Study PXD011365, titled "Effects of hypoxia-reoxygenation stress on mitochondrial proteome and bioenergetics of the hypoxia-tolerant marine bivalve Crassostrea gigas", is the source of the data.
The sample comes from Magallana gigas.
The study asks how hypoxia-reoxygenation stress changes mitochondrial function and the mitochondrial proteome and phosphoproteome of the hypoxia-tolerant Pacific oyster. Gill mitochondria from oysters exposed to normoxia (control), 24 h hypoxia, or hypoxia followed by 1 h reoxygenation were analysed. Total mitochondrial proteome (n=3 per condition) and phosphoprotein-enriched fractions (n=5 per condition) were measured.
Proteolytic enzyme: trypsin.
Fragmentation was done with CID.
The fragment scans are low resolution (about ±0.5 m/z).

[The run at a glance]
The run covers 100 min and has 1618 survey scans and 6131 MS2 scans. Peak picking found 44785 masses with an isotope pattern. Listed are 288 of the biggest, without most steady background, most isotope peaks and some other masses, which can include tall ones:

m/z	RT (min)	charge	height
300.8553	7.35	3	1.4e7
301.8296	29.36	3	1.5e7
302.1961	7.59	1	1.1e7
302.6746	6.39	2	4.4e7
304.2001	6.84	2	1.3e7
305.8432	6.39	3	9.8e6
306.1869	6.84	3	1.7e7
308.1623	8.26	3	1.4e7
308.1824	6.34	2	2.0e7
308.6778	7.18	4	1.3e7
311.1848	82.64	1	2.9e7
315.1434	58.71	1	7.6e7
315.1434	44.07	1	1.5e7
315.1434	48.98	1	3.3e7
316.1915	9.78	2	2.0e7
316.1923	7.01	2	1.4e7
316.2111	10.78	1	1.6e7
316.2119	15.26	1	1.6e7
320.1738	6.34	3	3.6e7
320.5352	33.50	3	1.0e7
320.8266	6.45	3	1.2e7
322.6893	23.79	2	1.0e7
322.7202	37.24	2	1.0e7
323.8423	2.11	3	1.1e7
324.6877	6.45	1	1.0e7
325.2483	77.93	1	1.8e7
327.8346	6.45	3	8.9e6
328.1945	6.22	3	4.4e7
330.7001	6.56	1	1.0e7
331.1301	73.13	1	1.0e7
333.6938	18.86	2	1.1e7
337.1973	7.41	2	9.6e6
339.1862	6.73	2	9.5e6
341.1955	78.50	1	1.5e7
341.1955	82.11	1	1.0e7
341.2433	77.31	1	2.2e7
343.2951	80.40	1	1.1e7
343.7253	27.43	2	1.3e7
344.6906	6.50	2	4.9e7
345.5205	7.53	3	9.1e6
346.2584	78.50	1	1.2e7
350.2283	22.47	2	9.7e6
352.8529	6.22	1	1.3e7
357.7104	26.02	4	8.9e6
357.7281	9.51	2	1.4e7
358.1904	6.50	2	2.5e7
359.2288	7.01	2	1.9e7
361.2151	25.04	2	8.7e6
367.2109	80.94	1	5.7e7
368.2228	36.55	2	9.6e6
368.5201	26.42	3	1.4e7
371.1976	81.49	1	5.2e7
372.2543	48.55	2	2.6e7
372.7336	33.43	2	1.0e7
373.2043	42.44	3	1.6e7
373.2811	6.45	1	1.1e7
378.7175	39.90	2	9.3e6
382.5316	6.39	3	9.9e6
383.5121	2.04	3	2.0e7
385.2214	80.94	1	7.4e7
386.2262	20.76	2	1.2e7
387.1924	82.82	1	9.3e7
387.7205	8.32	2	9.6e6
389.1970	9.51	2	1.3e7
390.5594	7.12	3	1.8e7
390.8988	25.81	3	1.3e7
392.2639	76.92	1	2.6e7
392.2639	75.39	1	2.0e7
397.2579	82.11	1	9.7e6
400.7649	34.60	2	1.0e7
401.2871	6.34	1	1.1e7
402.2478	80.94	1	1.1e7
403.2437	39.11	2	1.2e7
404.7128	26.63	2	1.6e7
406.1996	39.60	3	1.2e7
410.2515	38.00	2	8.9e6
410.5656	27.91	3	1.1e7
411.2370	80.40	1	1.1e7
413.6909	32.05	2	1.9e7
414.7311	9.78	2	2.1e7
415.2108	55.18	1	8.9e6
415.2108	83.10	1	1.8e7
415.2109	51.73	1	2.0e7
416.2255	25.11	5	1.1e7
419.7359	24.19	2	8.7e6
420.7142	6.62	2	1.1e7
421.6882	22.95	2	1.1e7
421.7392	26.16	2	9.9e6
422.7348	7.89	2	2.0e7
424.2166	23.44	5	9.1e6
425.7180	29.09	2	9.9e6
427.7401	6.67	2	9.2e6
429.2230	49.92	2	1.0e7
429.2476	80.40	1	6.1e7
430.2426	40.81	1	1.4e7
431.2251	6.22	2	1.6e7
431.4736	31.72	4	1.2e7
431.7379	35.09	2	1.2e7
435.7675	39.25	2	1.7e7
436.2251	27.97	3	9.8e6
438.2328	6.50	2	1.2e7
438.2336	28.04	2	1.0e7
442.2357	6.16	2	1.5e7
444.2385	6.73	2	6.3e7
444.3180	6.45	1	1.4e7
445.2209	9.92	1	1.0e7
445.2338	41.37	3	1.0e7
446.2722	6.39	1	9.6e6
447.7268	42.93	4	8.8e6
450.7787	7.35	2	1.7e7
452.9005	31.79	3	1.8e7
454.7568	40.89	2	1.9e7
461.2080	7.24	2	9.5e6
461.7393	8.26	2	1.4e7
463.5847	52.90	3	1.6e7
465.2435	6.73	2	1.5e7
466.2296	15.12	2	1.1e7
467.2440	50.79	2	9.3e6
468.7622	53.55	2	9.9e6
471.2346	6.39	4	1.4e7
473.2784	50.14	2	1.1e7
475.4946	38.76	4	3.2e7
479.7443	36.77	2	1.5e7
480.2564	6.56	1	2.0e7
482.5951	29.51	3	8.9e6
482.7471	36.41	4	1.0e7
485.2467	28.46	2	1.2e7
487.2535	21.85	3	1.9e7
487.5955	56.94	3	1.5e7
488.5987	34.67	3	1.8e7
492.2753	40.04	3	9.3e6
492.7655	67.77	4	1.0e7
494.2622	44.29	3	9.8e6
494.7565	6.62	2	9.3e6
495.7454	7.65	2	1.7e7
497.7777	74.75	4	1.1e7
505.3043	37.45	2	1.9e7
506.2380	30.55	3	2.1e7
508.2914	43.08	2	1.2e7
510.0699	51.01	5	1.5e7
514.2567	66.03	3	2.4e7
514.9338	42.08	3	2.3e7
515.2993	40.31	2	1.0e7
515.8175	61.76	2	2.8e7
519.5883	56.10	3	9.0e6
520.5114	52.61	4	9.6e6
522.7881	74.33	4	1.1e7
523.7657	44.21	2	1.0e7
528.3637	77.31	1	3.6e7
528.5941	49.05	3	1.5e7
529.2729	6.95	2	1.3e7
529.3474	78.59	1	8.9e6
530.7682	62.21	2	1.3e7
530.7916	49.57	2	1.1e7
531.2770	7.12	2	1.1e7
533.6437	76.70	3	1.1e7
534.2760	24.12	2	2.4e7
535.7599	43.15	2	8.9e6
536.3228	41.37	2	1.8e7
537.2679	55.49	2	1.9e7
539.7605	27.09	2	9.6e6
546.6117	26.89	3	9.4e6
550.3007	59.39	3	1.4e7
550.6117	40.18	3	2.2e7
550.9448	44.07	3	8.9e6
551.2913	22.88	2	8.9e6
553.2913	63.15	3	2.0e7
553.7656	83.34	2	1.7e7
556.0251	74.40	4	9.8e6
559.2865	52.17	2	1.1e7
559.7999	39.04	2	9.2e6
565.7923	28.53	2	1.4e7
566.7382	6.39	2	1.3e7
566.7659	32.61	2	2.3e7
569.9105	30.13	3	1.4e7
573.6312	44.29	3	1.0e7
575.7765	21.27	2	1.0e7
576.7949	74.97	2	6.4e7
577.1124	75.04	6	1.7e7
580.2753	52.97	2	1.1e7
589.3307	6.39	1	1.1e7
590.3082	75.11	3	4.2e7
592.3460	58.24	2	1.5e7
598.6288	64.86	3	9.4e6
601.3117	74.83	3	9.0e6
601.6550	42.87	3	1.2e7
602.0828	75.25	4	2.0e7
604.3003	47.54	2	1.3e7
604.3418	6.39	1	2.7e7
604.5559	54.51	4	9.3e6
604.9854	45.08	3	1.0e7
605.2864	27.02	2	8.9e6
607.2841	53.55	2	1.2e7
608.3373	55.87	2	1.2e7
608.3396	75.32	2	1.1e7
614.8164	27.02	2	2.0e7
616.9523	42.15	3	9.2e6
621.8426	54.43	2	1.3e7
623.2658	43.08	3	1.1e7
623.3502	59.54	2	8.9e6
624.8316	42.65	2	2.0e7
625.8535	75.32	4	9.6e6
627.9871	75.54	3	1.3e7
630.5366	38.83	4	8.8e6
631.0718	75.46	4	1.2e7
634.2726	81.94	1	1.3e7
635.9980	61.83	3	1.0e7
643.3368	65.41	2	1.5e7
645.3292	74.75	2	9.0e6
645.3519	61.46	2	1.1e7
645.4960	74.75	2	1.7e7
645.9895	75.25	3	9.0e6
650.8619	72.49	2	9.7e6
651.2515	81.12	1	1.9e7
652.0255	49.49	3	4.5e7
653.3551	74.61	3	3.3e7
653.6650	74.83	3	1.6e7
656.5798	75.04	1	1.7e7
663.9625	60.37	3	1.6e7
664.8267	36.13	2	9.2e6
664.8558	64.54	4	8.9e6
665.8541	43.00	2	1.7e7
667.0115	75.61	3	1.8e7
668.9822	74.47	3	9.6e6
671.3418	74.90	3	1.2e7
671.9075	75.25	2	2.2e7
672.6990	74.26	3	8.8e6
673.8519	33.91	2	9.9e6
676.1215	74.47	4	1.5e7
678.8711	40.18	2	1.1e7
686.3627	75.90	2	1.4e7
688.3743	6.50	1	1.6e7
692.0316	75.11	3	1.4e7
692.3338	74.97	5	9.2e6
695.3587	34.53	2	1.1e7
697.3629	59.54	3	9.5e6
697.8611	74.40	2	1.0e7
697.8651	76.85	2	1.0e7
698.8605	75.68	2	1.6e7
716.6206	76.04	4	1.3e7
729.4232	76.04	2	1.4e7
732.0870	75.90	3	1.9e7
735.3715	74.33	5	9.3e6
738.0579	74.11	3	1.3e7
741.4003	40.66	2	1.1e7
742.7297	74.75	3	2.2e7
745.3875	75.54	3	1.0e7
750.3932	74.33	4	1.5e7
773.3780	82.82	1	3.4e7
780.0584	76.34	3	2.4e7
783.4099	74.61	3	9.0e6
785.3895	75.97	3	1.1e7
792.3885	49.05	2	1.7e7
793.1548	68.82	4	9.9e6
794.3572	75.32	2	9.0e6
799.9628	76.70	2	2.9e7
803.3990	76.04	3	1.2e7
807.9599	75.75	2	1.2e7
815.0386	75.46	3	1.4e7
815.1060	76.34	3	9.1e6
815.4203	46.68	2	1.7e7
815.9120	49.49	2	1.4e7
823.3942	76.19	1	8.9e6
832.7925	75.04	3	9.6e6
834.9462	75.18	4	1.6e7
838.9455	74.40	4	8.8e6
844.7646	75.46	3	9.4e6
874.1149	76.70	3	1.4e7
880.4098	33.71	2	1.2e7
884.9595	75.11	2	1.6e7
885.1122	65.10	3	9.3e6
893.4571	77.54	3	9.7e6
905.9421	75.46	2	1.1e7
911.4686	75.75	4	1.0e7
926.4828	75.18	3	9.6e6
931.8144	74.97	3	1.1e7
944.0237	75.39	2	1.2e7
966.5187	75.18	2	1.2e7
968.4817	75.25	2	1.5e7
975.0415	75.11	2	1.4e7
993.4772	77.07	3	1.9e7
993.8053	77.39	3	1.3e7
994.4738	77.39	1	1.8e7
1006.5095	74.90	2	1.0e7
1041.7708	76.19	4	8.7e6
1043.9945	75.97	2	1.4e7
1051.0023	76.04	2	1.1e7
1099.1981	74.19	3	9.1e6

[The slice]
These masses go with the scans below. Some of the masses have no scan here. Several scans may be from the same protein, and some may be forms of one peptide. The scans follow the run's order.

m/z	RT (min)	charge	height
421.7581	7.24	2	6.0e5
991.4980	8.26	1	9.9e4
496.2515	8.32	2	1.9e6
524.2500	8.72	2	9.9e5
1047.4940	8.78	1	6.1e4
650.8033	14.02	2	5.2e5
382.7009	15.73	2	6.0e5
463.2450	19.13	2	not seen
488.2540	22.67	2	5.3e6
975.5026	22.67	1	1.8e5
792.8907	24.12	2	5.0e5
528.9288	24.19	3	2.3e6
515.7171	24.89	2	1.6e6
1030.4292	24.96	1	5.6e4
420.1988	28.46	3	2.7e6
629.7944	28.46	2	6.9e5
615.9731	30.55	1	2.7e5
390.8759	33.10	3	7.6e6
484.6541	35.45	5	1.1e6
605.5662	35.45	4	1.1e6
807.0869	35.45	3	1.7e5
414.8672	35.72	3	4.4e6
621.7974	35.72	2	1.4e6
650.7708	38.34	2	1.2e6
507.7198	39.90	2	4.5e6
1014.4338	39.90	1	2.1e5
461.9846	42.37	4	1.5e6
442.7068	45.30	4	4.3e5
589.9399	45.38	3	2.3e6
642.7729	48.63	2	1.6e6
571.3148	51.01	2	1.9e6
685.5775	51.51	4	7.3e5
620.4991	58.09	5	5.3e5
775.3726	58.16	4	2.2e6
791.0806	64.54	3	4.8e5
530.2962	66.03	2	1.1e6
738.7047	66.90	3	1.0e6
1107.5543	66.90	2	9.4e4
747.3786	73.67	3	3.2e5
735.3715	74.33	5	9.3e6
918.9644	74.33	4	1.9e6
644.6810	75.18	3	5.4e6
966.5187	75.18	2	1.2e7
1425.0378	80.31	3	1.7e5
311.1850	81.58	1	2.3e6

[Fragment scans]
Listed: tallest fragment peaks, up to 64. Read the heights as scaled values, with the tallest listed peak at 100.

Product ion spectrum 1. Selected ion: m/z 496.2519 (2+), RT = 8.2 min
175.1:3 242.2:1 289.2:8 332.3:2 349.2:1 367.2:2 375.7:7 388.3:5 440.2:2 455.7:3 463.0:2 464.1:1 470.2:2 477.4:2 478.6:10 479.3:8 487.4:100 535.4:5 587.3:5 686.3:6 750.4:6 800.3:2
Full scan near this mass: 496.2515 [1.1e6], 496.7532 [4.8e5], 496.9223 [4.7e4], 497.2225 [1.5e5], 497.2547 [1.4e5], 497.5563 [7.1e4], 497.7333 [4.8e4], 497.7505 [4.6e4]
Explained peaks:
y1: 175.1
b2: 242.2
y2: 289.2
y6++: 375.7
y3: 388.3
precursor-H2O++: 487.4
y4: 535.4
b5-NH3: 587.3
b6-NH3: 686.3
y6: 750.4
Likeliest peptide: QLSQM[Oxidation]VNR
Conf.: 0.99
Protein: Acetyl-coenzyme A synthetase (A0A8W8HUC6, Magallana gigas)

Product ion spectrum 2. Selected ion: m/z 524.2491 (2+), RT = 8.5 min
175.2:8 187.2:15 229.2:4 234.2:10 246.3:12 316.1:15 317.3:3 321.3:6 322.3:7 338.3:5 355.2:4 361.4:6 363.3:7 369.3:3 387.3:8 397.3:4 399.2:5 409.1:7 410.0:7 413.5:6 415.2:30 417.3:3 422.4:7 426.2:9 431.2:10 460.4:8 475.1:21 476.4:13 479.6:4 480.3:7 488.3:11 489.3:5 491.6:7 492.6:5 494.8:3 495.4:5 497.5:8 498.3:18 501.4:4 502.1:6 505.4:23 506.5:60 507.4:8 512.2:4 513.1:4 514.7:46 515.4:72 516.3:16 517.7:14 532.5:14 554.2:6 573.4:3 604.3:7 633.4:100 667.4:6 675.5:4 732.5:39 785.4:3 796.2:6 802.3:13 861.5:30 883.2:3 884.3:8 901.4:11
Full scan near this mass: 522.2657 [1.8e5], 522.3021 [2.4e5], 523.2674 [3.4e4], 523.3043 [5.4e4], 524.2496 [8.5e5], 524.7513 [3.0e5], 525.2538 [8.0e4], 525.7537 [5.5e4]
Explained peaks:
b2: 187.2
y2-NH3: 229.2
y2: 246.3
b3: 316.1
y3: 361.4
a4: 387.3
b4-H2O: 397.3
b4: 415.2
y8++: 431.2
y4: 475.1
a5: 488.3
b5-H2O: 498.3
precursor-H2O++: 515.4
y5: 532.5
b6: 573.4
y6: 633.4
y7: 732.5
b8-NH3: 785.4
b8: 802.3
y8: 861.5
b9-NH3: 884.3
b9: 901.4
Likeliest peptide: GEEVTGNDVK
Conf.: 0.99
Protein: Acetyl-coenzyme A synthetase (A0A8W8HUC6, Magallana gigas)

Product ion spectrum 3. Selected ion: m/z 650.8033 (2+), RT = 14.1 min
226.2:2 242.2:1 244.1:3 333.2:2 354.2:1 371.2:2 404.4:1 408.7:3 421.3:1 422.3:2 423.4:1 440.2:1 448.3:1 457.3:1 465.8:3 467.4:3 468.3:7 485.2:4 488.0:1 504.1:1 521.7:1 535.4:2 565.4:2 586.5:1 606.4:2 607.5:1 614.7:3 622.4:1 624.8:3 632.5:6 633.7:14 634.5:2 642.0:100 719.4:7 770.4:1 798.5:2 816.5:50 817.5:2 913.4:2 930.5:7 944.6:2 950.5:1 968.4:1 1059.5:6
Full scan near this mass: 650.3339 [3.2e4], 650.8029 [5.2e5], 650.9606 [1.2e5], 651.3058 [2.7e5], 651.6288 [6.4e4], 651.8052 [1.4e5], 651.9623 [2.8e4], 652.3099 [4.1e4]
Explained peaks:
y3: 333.2
y8++: 408.7
y4: 448.3
y9++: 465.8
b4-H2O: 467.4
b4-NH3: 468.3
b4: 485.2
y5: 535.4
precursor-H2O++: 642.0
y7: 719.4
y8: 816.5
y8 isotope: 817.5
y9: 930.5
y10: 1059.5
Likeliest peptide: QLENPPSSDGEK
Conf.: 0.99
Protein: Uncharacterized protein (A0A8W8NFL0, Magallana gigas)

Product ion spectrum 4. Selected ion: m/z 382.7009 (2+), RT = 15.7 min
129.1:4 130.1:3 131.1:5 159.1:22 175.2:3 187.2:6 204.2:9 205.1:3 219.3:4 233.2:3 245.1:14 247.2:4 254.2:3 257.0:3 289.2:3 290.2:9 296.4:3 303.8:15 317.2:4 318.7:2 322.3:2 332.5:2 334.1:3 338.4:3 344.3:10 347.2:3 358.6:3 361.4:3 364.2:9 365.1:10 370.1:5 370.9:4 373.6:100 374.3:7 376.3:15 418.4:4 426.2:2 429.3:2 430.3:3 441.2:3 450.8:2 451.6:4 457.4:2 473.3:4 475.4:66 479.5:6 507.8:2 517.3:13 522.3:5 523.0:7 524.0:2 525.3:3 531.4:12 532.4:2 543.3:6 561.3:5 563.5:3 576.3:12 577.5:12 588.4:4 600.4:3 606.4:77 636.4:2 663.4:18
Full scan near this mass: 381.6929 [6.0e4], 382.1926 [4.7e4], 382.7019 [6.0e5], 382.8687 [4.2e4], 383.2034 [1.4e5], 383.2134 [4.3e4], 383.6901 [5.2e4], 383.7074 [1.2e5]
Explained peaks:
y1-H2O: 129.1
a2: 131.1
b2: 159.1
y2: 204.2
b3: 290.2
y6++: 303.8
y3: 317.2
b4: 347.2
precursor-H2O++: 373.6
b5-H2O: 430.3
y5-H2O: 457.4
y5: 475.4
b6-H2O: 543.3
b6: 561.3
y6-H2O: 588.4
y6: 606.4
y7: 663.4
Likeliest peptide: TGMGTLGK
Conf.: 0.95
Protein: Acetyl-coenzyme A synthetase (A0A8W8HUC6, Magallana gigas)

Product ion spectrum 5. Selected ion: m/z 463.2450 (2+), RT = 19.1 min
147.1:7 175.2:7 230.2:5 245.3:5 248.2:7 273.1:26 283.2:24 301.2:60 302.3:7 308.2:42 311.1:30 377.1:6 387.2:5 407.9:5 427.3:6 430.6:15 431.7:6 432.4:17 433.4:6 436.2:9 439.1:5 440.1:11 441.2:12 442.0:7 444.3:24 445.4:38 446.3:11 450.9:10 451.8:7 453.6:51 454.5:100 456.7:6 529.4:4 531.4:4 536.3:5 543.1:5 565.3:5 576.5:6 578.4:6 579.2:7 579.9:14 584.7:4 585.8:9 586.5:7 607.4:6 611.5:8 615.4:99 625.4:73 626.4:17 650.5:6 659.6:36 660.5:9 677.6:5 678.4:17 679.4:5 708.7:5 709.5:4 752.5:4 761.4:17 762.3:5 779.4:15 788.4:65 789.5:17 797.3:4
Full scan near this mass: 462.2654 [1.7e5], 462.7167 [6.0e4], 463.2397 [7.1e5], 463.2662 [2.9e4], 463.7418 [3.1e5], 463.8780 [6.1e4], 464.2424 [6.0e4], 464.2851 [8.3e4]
Explained peaks:
y1: 147.1
y2-H2O: 230.2
y2: 248.2
a2: 273.1
b2-H2O: 283.2
b2: 301.2
a3: 436.2
y4-H2O: 444.3
precursor-H2O++: 454.5
b4: 565.3
y5-H2O: 607.4
y5: 625.4
y5 isotope: 626.4
b5: 678.4
b5 isotope: 679.4
b6-H2O: 761.4
b6-H2O isotope: 762.3
b6: 779.4
y6: 788.4
y6 isotope: 789.5
Likeliest peptide: HYYTLTK
Conf.: 0.65
Protein: Transketolase-like pyrimidine-binding domain-containing protein (A0A8W8IA51, Magallana gigas), if the peptide is right

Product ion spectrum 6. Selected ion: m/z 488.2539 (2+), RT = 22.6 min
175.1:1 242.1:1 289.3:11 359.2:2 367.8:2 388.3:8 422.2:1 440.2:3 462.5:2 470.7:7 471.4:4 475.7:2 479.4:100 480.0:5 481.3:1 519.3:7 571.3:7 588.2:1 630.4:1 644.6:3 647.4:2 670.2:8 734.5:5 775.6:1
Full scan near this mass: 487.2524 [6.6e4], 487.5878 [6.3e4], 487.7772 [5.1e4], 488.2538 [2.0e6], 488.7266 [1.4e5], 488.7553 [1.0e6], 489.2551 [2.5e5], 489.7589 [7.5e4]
Relative to scan 1, this peptide measures about 16.00 Da lighter. The peaks in common include that scan's y2 and y3. Shifted by that mass, divided by the ion's charge: scan 1's y4 to 519.3, y6 to 734.5, y6++ to 367.8.
Explained peaks:
y2: 289.3
y6++: 367.8
y3: 388.3
b4-NH3: 440.2
precursor-H2O++: 479.4
y4: 519.3
b5-NH3: 571.3
y5: 647.4
b6-NH3: 670.2
y6: 734.5
Likeliest peptide: QLSQMVNR
Conf.: 0.99
Protein: Acetyl-coenzyme A synthetase (A0A8W8HUC6, Magallana gigas)

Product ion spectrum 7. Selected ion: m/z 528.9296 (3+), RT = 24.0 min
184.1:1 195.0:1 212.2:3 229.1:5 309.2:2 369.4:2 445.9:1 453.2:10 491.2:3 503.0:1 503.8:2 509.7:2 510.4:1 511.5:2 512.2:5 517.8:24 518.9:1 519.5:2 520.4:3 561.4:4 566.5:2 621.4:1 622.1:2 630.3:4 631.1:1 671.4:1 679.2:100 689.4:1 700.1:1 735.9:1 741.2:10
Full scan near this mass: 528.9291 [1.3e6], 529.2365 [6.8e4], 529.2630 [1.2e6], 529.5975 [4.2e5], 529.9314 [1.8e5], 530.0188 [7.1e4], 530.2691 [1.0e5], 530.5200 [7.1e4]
Explained peaks:
b2: 229.1
b3-NH3: 309.2
y11+++: 453.2
y12+++: 491.2
y8++: 509.7
b9++: 517.8
y10++: 630.3
y11++: 679.2
Likeliest peptide: NNPQLQSHDQIYK
Conf.: 0.99
Protein: a variant or close relative of Acetyl-coenzyme A synthetase (A0A8W8HUC6, Magallana gigas)

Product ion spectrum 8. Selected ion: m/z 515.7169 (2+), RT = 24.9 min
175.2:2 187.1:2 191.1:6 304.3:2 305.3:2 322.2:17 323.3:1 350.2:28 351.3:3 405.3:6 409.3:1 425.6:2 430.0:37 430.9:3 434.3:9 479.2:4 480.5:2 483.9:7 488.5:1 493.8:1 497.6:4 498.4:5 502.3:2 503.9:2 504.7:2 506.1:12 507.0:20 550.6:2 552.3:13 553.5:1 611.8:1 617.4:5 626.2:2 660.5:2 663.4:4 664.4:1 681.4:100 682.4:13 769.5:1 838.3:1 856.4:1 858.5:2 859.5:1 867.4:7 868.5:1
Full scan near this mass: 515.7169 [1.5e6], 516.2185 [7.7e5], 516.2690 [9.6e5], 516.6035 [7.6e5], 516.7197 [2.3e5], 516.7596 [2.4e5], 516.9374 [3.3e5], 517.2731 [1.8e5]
Explained peaks:
y2: 304.3
a2: 322.2
b2: 350.2
b2 isotope: 351.3
y3: 405.3
y6++: 434.3
b3: 479.2
precursor-H2O++: 507.0
y4: 552.3
y4 isotope: 553.5
y5-H2O: 663.4
y5: 681.4
y5 isotope: 682.4
y6: 867.4
y6 isotope: 868.5
Likeliest peptide: YWEM[Oxidation]TER
Conf.: 0.99
Protein: Acetyl-coenzyme A synthetase (A0A8W8HUC6, Magallana gigas)

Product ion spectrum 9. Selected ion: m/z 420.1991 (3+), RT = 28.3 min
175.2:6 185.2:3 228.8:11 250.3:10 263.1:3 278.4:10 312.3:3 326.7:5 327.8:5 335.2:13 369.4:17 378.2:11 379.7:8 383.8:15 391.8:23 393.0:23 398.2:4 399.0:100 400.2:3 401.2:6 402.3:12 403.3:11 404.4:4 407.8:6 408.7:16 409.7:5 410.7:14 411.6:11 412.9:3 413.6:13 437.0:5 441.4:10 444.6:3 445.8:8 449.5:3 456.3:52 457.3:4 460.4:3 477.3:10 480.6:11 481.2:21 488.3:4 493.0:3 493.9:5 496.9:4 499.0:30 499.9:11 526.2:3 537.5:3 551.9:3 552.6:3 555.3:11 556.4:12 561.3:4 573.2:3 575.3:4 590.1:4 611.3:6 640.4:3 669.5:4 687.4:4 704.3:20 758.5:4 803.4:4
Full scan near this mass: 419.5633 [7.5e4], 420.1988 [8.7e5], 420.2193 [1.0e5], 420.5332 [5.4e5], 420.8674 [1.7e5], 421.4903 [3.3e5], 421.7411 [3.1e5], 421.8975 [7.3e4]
Explained peaks:
y1: 175.2
y4++: 228.8
b2: 263.1
y5++: 278.4
y2: 312.3
y6++: 335.2
y3: 369.4
b3: 378.2
y7++: 391.8
b7++: 402.3
y8++: 441.4
b8++: 445.8
y4: 456.3
y4 isotope: 457.3
b4: 477.3
y9++: 499.0
y5: 555.3
y10++: 556.4
y6: 669.5
b6-NH3: 687.4
b6: 704.3
b7: 803.4
Likeliest peptide: M[Oxidation]DDVLNVSGHR
Conf.: 0.99
Protein: Acetyl-coenzyme A synthetase (A0A8W8HUC6, Magallana gigas)

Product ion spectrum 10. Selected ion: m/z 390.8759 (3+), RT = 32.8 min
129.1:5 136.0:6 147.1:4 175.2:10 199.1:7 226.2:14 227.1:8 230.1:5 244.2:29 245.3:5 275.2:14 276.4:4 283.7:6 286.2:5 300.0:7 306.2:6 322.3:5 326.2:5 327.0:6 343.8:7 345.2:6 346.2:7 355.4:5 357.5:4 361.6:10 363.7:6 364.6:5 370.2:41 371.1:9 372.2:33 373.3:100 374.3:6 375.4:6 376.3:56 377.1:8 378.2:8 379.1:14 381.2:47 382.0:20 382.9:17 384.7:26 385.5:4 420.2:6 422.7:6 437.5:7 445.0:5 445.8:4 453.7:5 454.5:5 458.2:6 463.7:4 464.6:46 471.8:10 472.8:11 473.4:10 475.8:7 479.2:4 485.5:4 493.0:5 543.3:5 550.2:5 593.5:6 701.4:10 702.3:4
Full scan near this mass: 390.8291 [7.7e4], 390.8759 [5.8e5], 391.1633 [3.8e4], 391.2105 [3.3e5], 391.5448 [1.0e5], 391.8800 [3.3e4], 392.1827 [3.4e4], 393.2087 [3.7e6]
Explained peaks: none
Likeliest peptide: none found

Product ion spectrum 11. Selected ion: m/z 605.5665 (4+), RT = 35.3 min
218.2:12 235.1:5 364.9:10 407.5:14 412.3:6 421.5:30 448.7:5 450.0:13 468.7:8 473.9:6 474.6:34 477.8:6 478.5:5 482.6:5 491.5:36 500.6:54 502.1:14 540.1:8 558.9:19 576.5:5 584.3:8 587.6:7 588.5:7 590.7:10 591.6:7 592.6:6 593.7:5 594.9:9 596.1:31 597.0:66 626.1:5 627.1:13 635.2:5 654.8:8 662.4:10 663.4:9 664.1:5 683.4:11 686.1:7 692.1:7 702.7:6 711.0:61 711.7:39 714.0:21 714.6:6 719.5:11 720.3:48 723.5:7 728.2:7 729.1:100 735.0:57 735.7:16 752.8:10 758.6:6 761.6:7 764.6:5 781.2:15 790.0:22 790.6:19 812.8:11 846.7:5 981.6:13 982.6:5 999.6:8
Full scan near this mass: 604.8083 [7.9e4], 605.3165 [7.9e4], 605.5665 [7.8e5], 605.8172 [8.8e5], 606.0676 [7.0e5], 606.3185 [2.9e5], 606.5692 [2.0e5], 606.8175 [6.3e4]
Explained peaks:
y2: 218.2
a2: 235.1
b6++: 364.9
b7++: 421.5
b8++: 450.0
y14+++: 474.6
y9++: 491.5
b9++: 500.6
y11++: 576.5
b11++: 584.3
y12++: 627.1
y13++: 662.4
y6: 683.4
y14++: 711.0
b14++: 720.3
b6: 728.2
b21+++: 735.0
y15++: 761.6
y16-H2O++: 781.2
y16++: 790.0
b16++: 812.8
y17++: 846.7
y9: 981.6
b9: 999.6
Likeliest peptide: YVGRDHLGTPATGIGQIHQAEAK
Conf.: 0.99
Protein: Transketolase-like pyrimidine-binding domain-containing protein (A0A8W8IA51, Magallana gigas)

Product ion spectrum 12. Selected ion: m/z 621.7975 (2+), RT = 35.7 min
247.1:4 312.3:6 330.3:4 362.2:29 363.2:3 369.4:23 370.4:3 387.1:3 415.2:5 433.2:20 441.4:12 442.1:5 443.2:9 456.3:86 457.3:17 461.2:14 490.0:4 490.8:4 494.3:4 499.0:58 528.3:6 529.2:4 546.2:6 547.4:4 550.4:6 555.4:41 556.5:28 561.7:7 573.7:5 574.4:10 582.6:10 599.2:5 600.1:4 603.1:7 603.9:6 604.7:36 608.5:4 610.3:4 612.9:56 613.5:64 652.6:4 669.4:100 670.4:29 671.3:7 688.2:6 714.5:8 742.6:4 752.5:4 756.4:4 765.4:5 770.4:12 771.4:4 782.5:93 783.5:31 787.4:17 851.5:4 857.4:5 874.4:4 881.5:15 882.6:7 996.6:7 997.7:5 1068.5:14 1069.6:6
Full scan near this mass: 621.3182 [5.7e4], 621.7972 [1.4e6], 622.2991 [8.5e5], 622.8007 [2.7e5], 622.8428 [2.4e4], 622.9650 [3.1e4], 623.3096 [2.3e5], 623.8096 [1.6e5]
Against scan 9, this peptide measures about 16.00 Da lighter. Recurring here: scan 9's y2, y3, y4, y5, y6, y8++ and y9++. Moved by the same mass: scan 9's b2 to 247.1, b3 to 362.2, b4 to 461.2, b7 to 787.4.
Explained peaks:
b2: 247.1
y2: 312.3
b3: 362.2
b3 isotope: 363.2
y3: 369.4
y3 isotope: 370.4
a4: 433.2
y8++: 441.4
b4-H2O: 443.2
y4: 456.3
y4 isotope: 457.3
b4: 461.2
y9++: 499.0
y5: 555.4
b5: 574.4
precursor-H2O++: 612.9
y6: 669.4
y6 isotope: 670.4
y7-NH3: 765.4
b7-NH3: 770.4
b7-NH3 isotope: 771.4
y7: 782.5
y7 isotope: 783.5
b7: 787.4
b8-NH3: 857.4
b8: 874.4
y8: 881.5
y8 isotope: 882.6
y9: 996.6
y9 isotope: 997.7
b10: 1068.5
b10 isotope: 1069.6
Likeliest peptide: MDDVLNVSGHR
Conf.: 0.99
Protein: Acetyl-coenzyme A synthetase (A0A8W8HUC6, Magallana gigas)

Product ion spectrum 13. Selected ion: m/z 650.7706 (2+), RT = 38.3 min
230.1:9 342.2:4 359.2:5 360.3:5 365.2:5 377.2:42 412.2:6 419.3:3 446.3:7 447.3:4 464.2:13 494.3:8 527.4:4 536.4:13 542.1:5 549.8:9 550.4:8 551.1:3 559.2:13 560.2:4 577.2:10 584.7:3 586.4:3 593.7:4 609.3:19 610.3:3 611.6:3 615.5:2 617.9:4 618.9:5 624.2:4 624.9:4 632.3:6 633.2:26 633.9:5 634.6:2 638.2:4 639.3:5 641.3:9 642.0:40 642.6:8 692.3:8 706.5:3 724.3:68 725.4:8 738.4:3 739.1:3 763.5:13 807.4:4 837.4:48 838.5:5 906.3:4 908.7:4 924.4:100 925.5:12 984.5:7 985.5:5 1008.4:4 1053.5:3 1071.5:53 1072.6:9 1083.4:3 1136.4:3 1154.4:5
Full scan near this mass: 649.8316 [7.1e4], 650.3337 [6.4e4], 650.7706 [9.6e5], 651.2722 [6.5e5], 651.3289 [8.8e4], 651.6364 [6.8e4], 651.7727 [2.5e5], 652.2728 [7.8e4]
Explained peaks:
b2: 230.1
b3-H2O: 359.2
y3: 365.2
b3: 377.2
y7++: 419.3
b4-H2O: 446.3
b4: 464.2
y4: 494.3
y9++: 536.4
b5-H2O: 559.2
b5: 577.2
y5: 609.3
y5 isotope: 610.3
precursor-H2O++: 642.0
b6: 692.3
y6: 724.3
y6 isotope: 725.4
b7: 807.4
y7: 837.4
y7 isotope: 838.5
y8-H2O: 906.3
y8: 924.4
y8 isotope: 925.5
y9-H2O: 1053.5
y9: 1071.5
y9 isotope: 1072.6
b9: 1083.4
b10-H2O: 1136.4
b10: 1154.4
Likeliest peptide: NDFSLDDEM[Oxidation]AK
Conf.: 0.99
Protein: Acetyl-coenzyme A synthetase (A0A8W8HUC6, Magallana gigas)

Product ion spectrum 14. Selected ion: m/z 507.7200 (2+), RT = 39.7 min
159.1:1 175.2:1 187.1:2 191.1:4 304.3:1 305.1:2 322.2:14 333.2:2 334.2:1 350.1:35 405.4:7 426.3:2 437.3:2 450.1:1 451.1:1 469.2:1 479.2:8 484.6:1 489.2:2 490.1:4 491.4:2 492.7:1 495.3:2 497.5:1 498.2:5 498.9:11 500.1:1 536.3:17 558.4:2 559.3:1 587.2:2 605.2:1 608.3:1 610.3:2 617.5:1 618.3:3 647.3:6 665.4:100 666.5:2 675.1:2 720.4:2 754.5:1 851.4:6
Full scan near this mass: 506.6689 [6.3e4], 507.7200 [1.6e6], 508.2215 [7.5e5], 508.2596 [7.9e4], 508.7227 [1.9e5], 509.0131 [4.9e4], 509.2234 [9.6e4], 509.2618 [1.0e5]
Against scan 8, the neutral mass is about 15.99 Da lighter. Recurring here: scan 8's b2, b3 and y3. Moved by the same mass: scan 8's y4 to 536.3, y5 to 665.4, y6 to 851.4.
Explained peaks:
a2: 322.2
b2: 350.1
y3: 405.4
b3: 479.2
precursor-H2O++: 498.9
y4: 536.3
y5-H2O: 647.3
y5: 665.4
y5 isotope: 666.5
y6: 851.4
Likeliest peptide: YWEMTER
Conf.: 0.99
Protein: Acetyl-coenzyme A synthetase (A0A8W8HUC6, Magallana gigas)

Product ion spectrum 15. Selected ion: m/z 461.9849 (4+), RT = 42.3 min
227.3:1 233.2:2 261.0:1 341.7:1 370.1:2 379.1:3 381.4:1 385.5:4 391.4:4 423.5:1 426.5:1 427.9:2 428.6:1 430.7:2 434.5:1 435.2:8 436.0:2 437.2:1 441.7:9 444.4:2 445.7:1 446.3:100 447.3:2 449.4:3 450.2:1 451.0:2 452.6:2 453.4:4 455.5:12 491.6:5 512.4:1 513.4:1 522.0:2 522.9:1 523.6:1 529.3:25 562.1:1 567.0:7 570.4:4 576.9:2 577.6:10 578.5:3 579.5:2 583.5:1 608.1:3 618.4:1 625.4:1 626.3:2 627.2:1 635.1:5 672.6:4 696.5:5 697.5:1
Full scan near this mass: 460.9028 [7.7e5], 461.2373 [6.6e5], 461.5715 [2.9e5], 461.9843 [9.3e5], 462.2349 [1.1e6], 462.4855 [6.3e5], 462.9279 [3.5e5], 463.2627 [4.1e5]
Explained peaks:
a2: 233.2
y3-H2O: 435.2
y3-H2O isotope: 436.0
y8++: 522.0
y13+++: 529.3
y11++: 672.6
Likeliest peptide: M[Oxidation]LLKEGDNFVTKYDR
Conf.: 0.90
Protein: Acetyl-coenzyme A synthetase (A0A8W8HUC6, Magallana gigas)

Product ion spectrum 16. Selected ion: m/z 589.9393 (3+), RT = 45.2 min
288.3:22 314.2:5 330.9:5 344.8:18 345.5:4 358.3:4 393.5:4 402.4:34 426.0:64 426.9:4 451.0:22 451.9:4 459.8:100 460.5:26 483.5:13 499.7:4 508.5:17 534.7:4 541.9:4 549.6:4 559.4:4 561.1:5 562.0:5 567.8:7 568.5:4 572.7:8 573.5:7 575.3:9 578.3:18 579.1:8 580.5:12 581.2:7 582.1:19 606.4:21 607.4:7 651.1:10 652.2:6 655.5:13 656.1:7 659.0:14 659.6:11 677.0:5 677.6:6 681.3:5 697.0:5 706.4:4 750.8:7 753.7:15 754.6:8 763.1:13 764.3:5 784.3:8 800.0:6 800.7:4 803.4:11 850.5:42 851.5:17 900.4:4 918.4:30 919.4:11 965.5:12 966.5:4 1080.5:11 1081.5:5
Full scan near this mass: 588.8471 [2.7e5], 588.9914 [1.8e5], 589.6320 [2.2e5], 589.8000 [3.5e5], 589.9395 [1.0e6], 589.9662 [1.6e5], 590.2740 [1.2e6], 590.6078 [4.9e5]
Explained peaks:
b5++: 288.3
b3-H2O: 314.2
b6++: 344.8
y3: 358.3
b7++: 402.4
y7++: 426.0
b8++: 459.8
y8++: 483.5
b9++: 508.5
b5: 575.3
b10++: 582.1
y5: 606.4
y5 isotope: 607.4
b11++: 655.5
b13++: 763.1
b7: 803.4
y7: 850.5
y7 isotope: 851.5
b8-H2O: 900.4
b8: 918.4
b8 isotope: 919.4
y8: 965.5
y8 isotope: 966.5
y9: 1080.5
y9 isotope: 1081.5
Likeliest peptide: HGHNELDDPFFTNPK
Conf.: 0.99
Protein: Transketolase-like pyrimidine-binding domain-containing protein (A0A8W8IA51, Magallana gigas)

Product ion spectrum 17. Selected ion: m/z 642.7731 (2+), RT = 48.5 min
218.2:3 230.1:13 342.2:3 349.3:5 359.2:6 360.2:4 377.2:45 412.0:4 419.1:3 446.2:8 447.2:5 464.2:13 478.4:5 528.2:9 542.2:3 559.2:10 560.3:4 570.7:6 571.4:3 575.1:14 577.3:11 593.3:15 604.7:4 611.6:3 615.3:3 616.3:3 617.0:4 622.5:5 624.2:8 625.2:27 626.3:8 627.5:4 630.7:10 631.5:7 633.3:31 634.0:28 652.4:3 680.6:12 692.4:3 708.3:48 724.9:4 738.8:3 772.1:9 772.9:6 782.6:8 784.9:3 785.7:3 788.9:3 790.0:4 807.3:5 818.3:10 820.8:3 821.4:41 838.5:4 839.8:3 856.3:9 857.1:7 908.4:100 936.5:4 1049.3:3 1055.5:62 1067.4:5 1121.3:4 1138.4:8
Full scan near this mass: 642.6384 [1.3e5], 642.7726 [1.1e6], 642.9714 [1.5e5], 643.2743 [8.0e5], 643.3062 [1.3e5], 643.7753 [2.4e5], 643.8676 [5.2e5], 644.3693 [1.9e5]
Against scan 13, the neutral mass is about 15.99 Da lighter. Recurring here: scan 13's b2, b3, b4, b5, b6 and b7. Shifted by that mass: scan 13's b9 to 1067.4, b10 to 1138.4, y4 to 478.4, y5 to 593.3, y6 to 708.3.
Explained peaks:
y2: 218.2
b2: 230.1
b3-H2O: 359.2
b3: 377.2
b4-H2O: 446.2
b4: 464.2
y4: 478.4
y9++: 528.2
b5-H2O: 559.2
b5: 577.3
y5: 593.3
precursor-H2O++: 633.3
b6: 692.4
y6: 708.3
b7: 807.3
y7: 821.4
y8: 908.4
b8: 936.5
y9: 1055.5
b9: 1067.4
b10: 1138.4
Likeliest peptide: NDFSLDDEMAK
Conf.: 0.99
Protein: Acetyl-coenzyme A synthetase (A0A8W8HUC6, Magallana gigas)

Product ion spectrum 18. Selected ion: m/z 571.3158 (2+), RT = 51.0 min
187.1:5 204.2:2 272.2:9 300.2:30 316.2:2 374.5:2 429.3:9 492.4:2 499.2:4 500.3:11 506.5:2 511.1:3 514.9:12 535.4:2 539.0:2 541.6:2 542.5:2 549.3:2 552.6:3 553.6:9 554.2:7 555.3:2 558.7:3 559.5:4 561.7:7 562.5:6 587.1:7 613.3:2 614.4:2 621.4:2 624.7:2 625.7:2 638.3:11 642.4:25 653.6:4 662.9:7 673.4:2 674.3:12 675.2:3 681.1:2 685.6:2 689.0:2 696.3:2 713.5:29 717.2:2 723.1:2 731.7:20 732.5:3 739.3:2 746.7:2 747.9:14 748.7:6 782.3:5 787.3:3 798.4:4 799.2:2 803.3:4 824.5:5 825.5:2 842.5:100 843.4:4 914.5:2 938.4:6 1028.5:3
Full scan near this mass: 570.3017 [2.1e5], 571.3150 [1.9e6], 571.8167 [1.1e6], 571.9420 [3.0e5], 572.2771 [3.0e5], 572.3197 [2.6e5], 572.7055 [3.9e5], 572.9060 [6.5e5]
Explained peaks:
y2-NH3: 187.1
y2: 204.2
a2: 272.2
b2: 300.2
b3: 429.3
b4: 500.3
y9++: 514.9
y6: 642.4
y7: 713.5
y8-H2O: 824.5
y8: 842.5
y8 isotope: 843.4
b8: 938.4
y9: 1028.5
Likeliest peptide: IWEAPEVIGK
Conf.: 0.99
Protein: Uncharacterized protein (A0A8W8NFL0, Magallana gigas)

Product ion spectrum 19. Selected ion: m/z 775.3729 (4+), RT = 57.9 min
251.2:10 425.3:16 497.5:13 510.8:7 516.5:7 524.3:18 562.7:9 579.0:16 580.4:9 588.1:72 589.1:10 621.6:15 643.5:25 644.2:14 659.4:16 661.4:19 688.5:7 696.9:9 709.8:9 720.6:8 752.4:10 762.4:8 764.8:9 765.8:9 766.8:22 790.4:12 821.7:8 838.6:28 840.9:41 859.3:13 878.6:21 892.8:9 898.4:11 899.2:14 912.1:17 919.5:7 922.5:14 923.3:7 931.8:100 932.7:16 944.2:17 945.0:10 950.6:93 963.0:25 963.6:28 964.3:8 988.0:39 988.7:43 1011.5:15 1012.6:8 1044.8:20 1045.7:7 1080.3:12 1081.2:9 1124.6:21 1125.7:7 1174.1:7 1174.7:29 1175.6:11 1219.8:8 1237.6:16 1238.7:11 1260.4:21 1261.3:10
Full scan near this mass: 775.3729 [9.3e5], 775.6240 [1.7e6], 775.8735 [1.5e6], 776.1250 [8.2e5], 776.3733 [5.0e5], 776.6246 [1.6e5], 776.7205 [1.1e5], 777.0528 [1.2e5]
Explained peaks:
b2: 251.2
y3: 425.3
y8++: 510.8
y13+++: 516.5
y4: 524.3
b5: 580.4
y10++: 588.1
y15+++: 621.6
y5: 661.4
y17+++: 696.9
y12++: 709.8
y18+++: 720.6
b7: 752.4
y6: 790.4
y14++: 838.6
b15++ or y22+++: 840.9
b16++: 898.4
y24+++: 912.1
y7: 919.5
b9-H2O or y15-H2O++: 922.5
y15++: 931.8
y25+++: 950.6
b17++: 963.0
y16++ or y26+++: 988.0
b10 or b18++: 1011.5
y17++: 1044.8
y18++: 1080.3
b11: 1124.6
b11 isotope: 1125.7
y20++: 1174.1
b22++ or b12-H2O: 1219.8
b12: 1237.6
b12 isotope: 1238.7
y22++: 1260.4
Likeliest peptide: HLDTLGDSTALIWEKDEPGTEEHVSYR
Conf.: 0.99
Protein: Acetyl-coenzyme A synthetase (A0A8W8HUC6, Magallana gigas)

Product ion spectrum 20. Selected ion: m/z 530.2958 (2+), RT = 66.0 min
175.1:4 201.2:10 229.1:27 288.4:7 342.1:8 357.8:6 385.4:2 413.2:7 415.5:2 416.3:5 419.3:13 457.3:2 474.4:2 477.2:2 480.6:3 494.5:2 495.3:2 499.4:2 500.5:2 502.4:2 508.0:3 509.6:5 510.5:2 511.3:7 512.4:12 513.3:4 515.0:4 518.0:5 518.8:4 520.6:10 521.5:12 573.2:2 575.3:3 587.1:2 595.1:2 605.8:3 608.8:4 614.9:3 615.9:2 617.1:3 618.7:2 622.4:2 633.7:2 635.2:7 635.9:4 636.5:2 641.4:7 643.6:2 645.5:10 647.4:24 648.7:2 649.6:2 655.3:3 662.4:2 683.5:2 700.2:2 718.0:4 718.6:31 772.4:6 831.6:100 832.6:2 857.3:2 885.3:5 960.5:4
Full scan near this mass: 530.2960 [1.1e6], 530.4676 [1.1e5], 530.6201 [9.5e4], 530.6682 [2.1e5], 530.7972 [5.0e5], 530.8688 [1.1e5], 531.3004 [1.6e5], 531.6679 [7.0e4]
Explained peaks:
y1: 175.1
a2: 201.2
b2: 229.1
y2: 288.4
b3: 342.1
b4: 413.2
y3: 419.3
precursor-H2O++: 521.5
b6: 641.4
y5: 647.4
y6: 718.6
b7: 772.4
y7: 831.6
y7 isotope: 832.6
y8: 960.5
Likeliest peptide: VELADIMLR
Conf.: 0.99
Protein: Transketolase-like pyrimidine-binding domain-containing protein (A0A8W8IA51, Magallana gigas)

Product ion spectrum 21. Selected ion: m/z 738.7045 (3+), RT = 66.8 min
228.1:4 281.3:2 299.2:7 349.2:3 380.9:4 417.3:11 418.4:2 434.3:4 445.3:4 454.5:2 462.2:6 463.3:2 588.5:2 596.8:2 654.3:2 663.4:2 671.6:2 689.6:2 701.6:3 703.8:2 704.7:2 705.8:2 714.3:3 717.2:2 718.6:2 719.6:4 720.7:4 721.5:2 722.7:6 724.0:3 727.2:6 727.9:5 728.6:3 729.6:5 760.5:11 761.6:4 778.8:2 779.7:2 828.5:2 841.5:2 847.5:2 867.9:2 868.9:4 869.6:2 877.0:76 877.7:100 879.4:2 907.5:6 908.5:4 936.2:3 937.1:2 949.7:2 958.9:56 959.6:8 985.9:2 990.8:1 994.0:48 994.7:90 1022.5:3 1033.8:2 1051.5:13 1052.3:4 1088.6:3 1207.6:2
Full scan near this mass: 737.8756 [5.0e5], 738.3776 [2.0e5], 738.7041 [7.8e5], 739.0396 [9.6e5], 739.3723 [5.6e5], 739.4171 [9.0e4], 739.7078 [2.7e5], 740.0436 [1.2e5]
Explained peaks:
b2: 228.1
b3: 299.2
a4: 434.3
b4: 462.2
b4 isotope: 463.3
b13++: 727.9
y6: 760.5
y6 isotope: 761.6
y15-H2O++: 867.9
y15++: 877.0
y7: 907.5
y16++: 958.9
y17++: 994.0
y8: 1022.5
y18++: 1051.5
y10: 1207.6
Likeliest peptide: INAYPVIHVNADFPEEVMR
Conf.: 0.99
Protein: Transketolase-like pyrimidine-binding domain-containing protein (A0A8W8IA51, Magallana gigas)

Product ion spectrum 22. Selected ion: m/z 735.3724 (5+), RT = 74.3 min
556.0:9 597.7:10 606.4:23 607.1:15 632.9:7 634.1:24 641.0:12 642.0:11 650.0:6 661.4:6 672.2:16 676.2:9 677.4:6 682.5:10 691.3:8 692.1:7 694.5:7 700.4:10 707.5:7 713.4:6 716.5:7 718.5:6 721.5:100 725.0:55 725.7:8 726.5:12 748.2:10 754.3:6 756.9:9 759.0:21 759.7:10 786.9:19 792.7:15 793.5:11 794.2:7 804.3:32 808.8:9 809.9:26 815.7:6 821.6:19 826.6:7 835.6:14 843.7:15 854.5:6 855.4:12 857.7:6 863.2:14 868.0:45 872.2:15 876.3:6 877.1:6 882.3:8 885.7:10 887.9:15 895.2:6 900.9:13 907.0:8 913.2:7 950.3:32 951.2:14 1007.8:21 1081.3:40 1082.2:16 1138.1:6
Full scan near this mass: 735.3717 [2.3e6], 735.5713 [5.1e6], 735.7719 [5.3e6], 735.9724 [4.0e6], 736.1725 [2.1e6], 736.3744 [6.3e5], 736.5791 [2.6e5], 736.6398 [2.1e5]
Explained peaks:
b11++: 556.0
b12++: 606.4
b13++: 650.0
b14++: 700.4
y19+++: 721.5
b15++: 756.9
y20+++ or y13++: 759.0
b17++: 887.9
y17++ or y26+++: 950.3
y18++: 1007.8
y19++: 1081.3
Likeliest peptide: VAANKPDELGDTSTLFDPSVVDAIVEKHEEVYGK
Conf.: 0.90
Protein: Acetyl-coenzyme A synthetase (A0A8W8HUC6, Magallana gigas)

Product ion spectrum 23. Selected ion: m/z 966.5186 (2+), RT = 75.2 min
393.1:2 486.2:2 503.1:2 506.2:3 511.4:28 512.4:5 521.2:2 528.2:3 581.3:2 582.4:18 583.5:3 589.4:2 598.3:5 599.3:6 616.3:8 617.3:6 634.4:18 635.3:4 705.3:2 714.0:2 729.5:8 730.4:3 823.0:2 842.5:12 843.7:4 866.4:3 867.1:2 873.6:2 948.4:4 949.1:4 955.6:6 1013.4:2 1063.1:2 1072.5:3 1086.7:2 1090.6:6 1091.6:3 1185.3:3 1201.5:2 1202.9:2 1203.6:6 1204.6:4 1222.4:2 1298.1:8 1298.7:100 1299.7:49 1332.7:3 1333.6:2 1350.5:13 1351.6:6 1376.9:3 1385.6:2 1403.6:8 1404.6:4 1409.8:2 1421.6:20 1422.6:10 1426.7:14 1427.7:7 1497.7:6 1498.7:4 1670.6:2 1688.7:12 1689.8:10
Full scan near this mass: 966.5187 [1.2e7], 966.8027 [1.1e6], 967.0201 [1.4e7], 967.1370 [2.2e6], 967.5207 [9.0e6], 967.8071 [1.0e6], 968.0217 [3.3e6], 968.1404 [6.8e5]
Explained peaks:
b5: 506.2
y5: 511.4
y5 isotope: 512.4
y6: 582.4
y6 isotope: 583.5
b6-H2O: 616.3
b6: 634.4
b6 isotope: 635.3
y7: 729.5
y7 isotope: 730.4
y8: 842.5
y8 isotope: 843.7
y9: 955.6
b10-H2O: 1072.5
y10: 1086.7
b10: 1090.6
b10 isotope: 1091.6
y11: 1201.5
b11: 1203.6
b11 isotope: 1204.6
y12: 1298.7
y12 isotope: 1299.7
b12-H2O: 1332.7
b12: 1350.5
b12 isotope: 1351.6
b13-H2O: 1403.6
b13-H2O isotope: 1404.6
y13-NH3: 1409.8
b13: 1421.6
b13 isotope: 1422.6
y13: 1426.7
y13 isotope: 1427.7
y14: 1497.7
y14 isotope: 1498.7
b16: 1688.7
b16 isotope: 1689.8
Likeliest peptide: ISSFAQPDMILFAPGLPK
Conf.: 0.99
Protein: Acetyl-coenzyme A synthetase (A0A8W8HUC6, Magallana gigas)

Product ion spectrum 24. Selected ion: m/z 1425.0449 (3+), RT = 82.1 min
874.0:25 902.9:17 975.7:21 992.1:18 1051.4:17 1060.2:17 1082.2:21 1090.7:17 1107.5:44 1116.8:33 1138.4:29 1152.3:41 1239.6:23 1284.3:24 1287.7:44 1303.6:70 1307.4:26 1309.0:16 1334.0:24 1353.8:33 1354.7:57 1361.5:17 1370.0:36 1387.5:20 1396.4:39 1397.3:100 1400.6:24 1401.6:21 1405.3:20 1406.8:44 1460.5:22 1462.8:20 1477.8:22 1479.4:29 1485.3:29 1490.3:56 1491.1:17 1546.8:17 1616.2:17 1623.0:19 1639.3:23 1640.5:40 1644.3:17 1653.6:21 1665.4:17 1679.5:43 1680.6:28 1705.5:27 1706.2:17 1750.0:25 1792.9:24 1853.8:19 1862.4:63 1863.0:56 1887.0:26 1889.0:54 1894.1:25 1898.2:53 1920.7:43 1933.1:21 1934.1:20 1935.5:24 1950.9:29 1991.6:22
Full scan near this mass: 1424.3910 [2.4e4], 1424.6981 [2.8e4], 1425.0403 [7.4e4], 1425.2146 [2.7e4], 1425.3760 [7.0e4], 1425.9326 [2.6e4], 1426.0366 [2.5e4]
Explained peaks: none
Likeliest peptide: no confident match

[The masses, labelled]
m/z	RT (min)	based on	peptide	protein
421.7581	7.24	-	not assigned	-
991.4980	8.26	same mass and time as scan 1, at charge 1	QLSQM[Oxidation]VNR	Acetyl-coenzyme A synthetase (A0A8W8HUC6)
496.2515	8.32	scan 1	QLSQM[Oxidation]VNR	Acetyl-coenzyme A synthetase (A0A8W8HUC6)
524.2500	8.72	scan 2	GEEVTGNDVK	Acetyl-coenzyme A synthetase (A0A8W8HUC6)
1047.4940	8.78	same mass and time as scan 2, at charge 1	GEEVTGNDVK	Acetyl-coenzyme A synthetase (A0A8W8HUC6)
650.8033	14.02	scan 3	QLENPPSSDGEK	Uncharacterized protein (A0A8W8NFL0)
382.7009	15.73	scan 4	TGMGTLGK	Acetyl-coenzyme A synthetase (A0A8W8HUC6)
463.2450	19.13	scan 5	HYYTLTK (uncertain)	Transketolase-like pyrimidine-binding domain-containing protein (A0A8W8IA51), if the peptide is right
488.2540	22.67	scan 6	QLSQMVNR	Acetyl-coenzyme A synthetase (A0A8W8HUC6)
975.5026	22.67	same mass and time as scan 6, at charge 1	QLSQMVNR	Acetyl-coenzyme A synthetase (A0A8W8HUC6)
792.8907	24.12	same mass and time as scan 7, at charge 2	NNPQLQSHDQIYK	a variant or close relative of Acetyl-coenzyme A synthetase (A0A8W8HUC6)
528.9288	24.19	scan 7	NNPQLQSHDQIYK	a variant or close relative of Acetyl-coenzyme A synthetase (A0A8W8HUC6)
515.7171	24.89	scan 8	YWEM[Oxidation]TER	Acetyl-coenzyme A synthetase (A0A8W8HUC6)
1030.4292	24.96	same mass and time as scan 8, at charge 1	YWEM[Oxidation]TER	Acetyl-coenzyme A synthetase (A0A8W8HUC6)
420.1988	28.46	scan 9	M[Oxidation]DDVLNVSGHR	Acetyl-coenzyme A synthetase (A0A8W8HUC6)
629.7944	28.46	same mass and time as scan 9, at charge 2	M[Oxidation]DDVLNVSGHR	Acetyl-coenzyme A synthetase (A0A8W8HUC6)
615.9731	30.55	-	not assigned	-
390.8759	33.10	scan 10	not assigned	-
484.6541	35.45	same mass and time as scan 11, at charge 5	YVGRDHLGTPATGIGQIHQAEAK	Transketolase-like pyrimidine-binding domain-containing protein (A0A8W8IA51)
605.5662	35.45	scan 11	YVGRDHLGTPATGIGQIHQAEAK	Transketolase-like pyrimidine-binding domain-containing protein (A0A8W8IA51)
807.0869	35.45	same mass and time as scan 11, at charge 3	YVGRDHLGTPATGIGQIHQAEAK	Transketolase-like pyrimidine-binding domain-containing protein (A0A8W8IA51)
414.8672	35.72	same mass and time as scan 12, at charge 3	MDDVLNVSGHR	Acetyl-coenzyme A synthetase (A0A8W8HUC6)
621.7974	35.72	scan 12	MDDVLNVSGHR	Acetyl-coenzyme A synthetase (A0A8W8HUC6)
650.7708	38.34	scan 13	NDFSLDDEM[Oxidation]AK	Acetyl-coenzyme A synthetase (A0A8W8HUC6)
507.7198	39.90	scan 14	YWEMTER	Acetyl-coenzyme A synthetase (A0A8W8HUC6)
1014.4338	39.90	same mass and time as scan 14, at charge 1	YWEMTER	Acetyl-coenzyme A synthetase (A0A8W8HUC6)
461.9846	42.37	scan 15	M[Oxidation]LLKEGDNFVTKYDR	Acetyl-coenzyme A synthetase (A0A8W8HUC6)
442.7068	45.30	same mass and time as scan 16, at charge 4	HGHNELDDPFFTNPK	Transketolase-like pyrimidine-binding domain-containing protein (A0A8W8IA51)
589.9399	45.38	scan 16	HGHNELDDPFFTNPK	Transketolase-like pyrimidine-binding domain-containing protein (A0A8W8IA51)
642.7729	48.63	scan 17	NDFSLDDEMAK	Acetyl-coenzyme A synthetase (A0A8W8HUC6)
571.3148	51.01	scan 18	IWEAPEVIGK	Uncharacterized protein (A0A8W8NFL0)
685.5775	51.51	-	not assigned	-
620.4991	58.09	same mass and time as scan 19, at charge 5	HLDTLGDSTALIWEKDEPGTEEHVSYR	Acetyl-coenzyme A synthetase (A0A8W8HUC6)
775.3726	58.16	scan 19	HLDTLGDSTALIWEKDEPGTEEHVSYR	Acetyl-coenzyme A synthetase (A0A8W8HUC6)
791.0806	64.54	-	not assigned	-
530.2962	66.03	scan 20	VELADIMLR	Transketolase-like pyrimidine-binding domain-containing protein (A0A8W8IA51)
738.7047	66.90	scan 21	INAYPVIHVNADFPEEVMR	Transketolase-like pyrimidine-binding domain-containing protein (A0A8W8IA51)
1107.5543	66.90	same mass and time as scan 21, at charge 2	INAYPVIHVNADFPEEVMR	Transketolase-like pyrimidine-binding domain-containing protein (A0A8W8IA51)
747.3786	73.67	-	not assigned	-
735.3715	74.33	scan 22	VAANKPDELGDTSTLFDPSVVDAIVEKHEEVYGK	Acetyl-coenzyme A synthetase (A0A8W8HUC6)
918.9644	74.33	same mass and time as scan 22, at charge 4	VAANKPDELGDTSTLFDPSVVDAIVEKHEEVYGK	Acetyl-coenzyme A synthetase (A0A8W8HUC6)
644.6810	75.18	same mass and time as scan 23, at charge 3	ISSFAQPDMILFAPGLPK	Acetyl-coenzyme A synthetase (A0A8W8HUC6)
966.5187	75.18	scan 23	ISSFAQPDMILFAPGLPK	Acetyl-coenzyme A synthetase (A0A8W8HUC6)
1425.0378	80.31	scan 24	not assigned	-
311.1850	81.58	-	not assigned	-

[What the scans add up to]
- Scans 1, 2, 4, 6, 7, 8, 9, 12, 13, 14, 15, 17, 19, 22 and 23: 11 peptides of Acetyl-coenzyme A synthetase (A0A8W8HUC6, Magallana gigas) or of its close relatives.
- Scans 3 and 18: 2 peptides of Uncharacterized protein (A0A8W8NFL0, Magallana gigas). These scans cover residues 100-109 and 124-135 of its 137 residues.
- Scans 11, 16, 20 and 21: 4 peptides of Transketolase-like pyrimidine-binding domain-containing protein (A0A8W8IA51, Magallana gigas). These scans cover residues 167-175, 388-406, 432-446 and 885-907 of its 915 residues. Scan 5 may belong here too.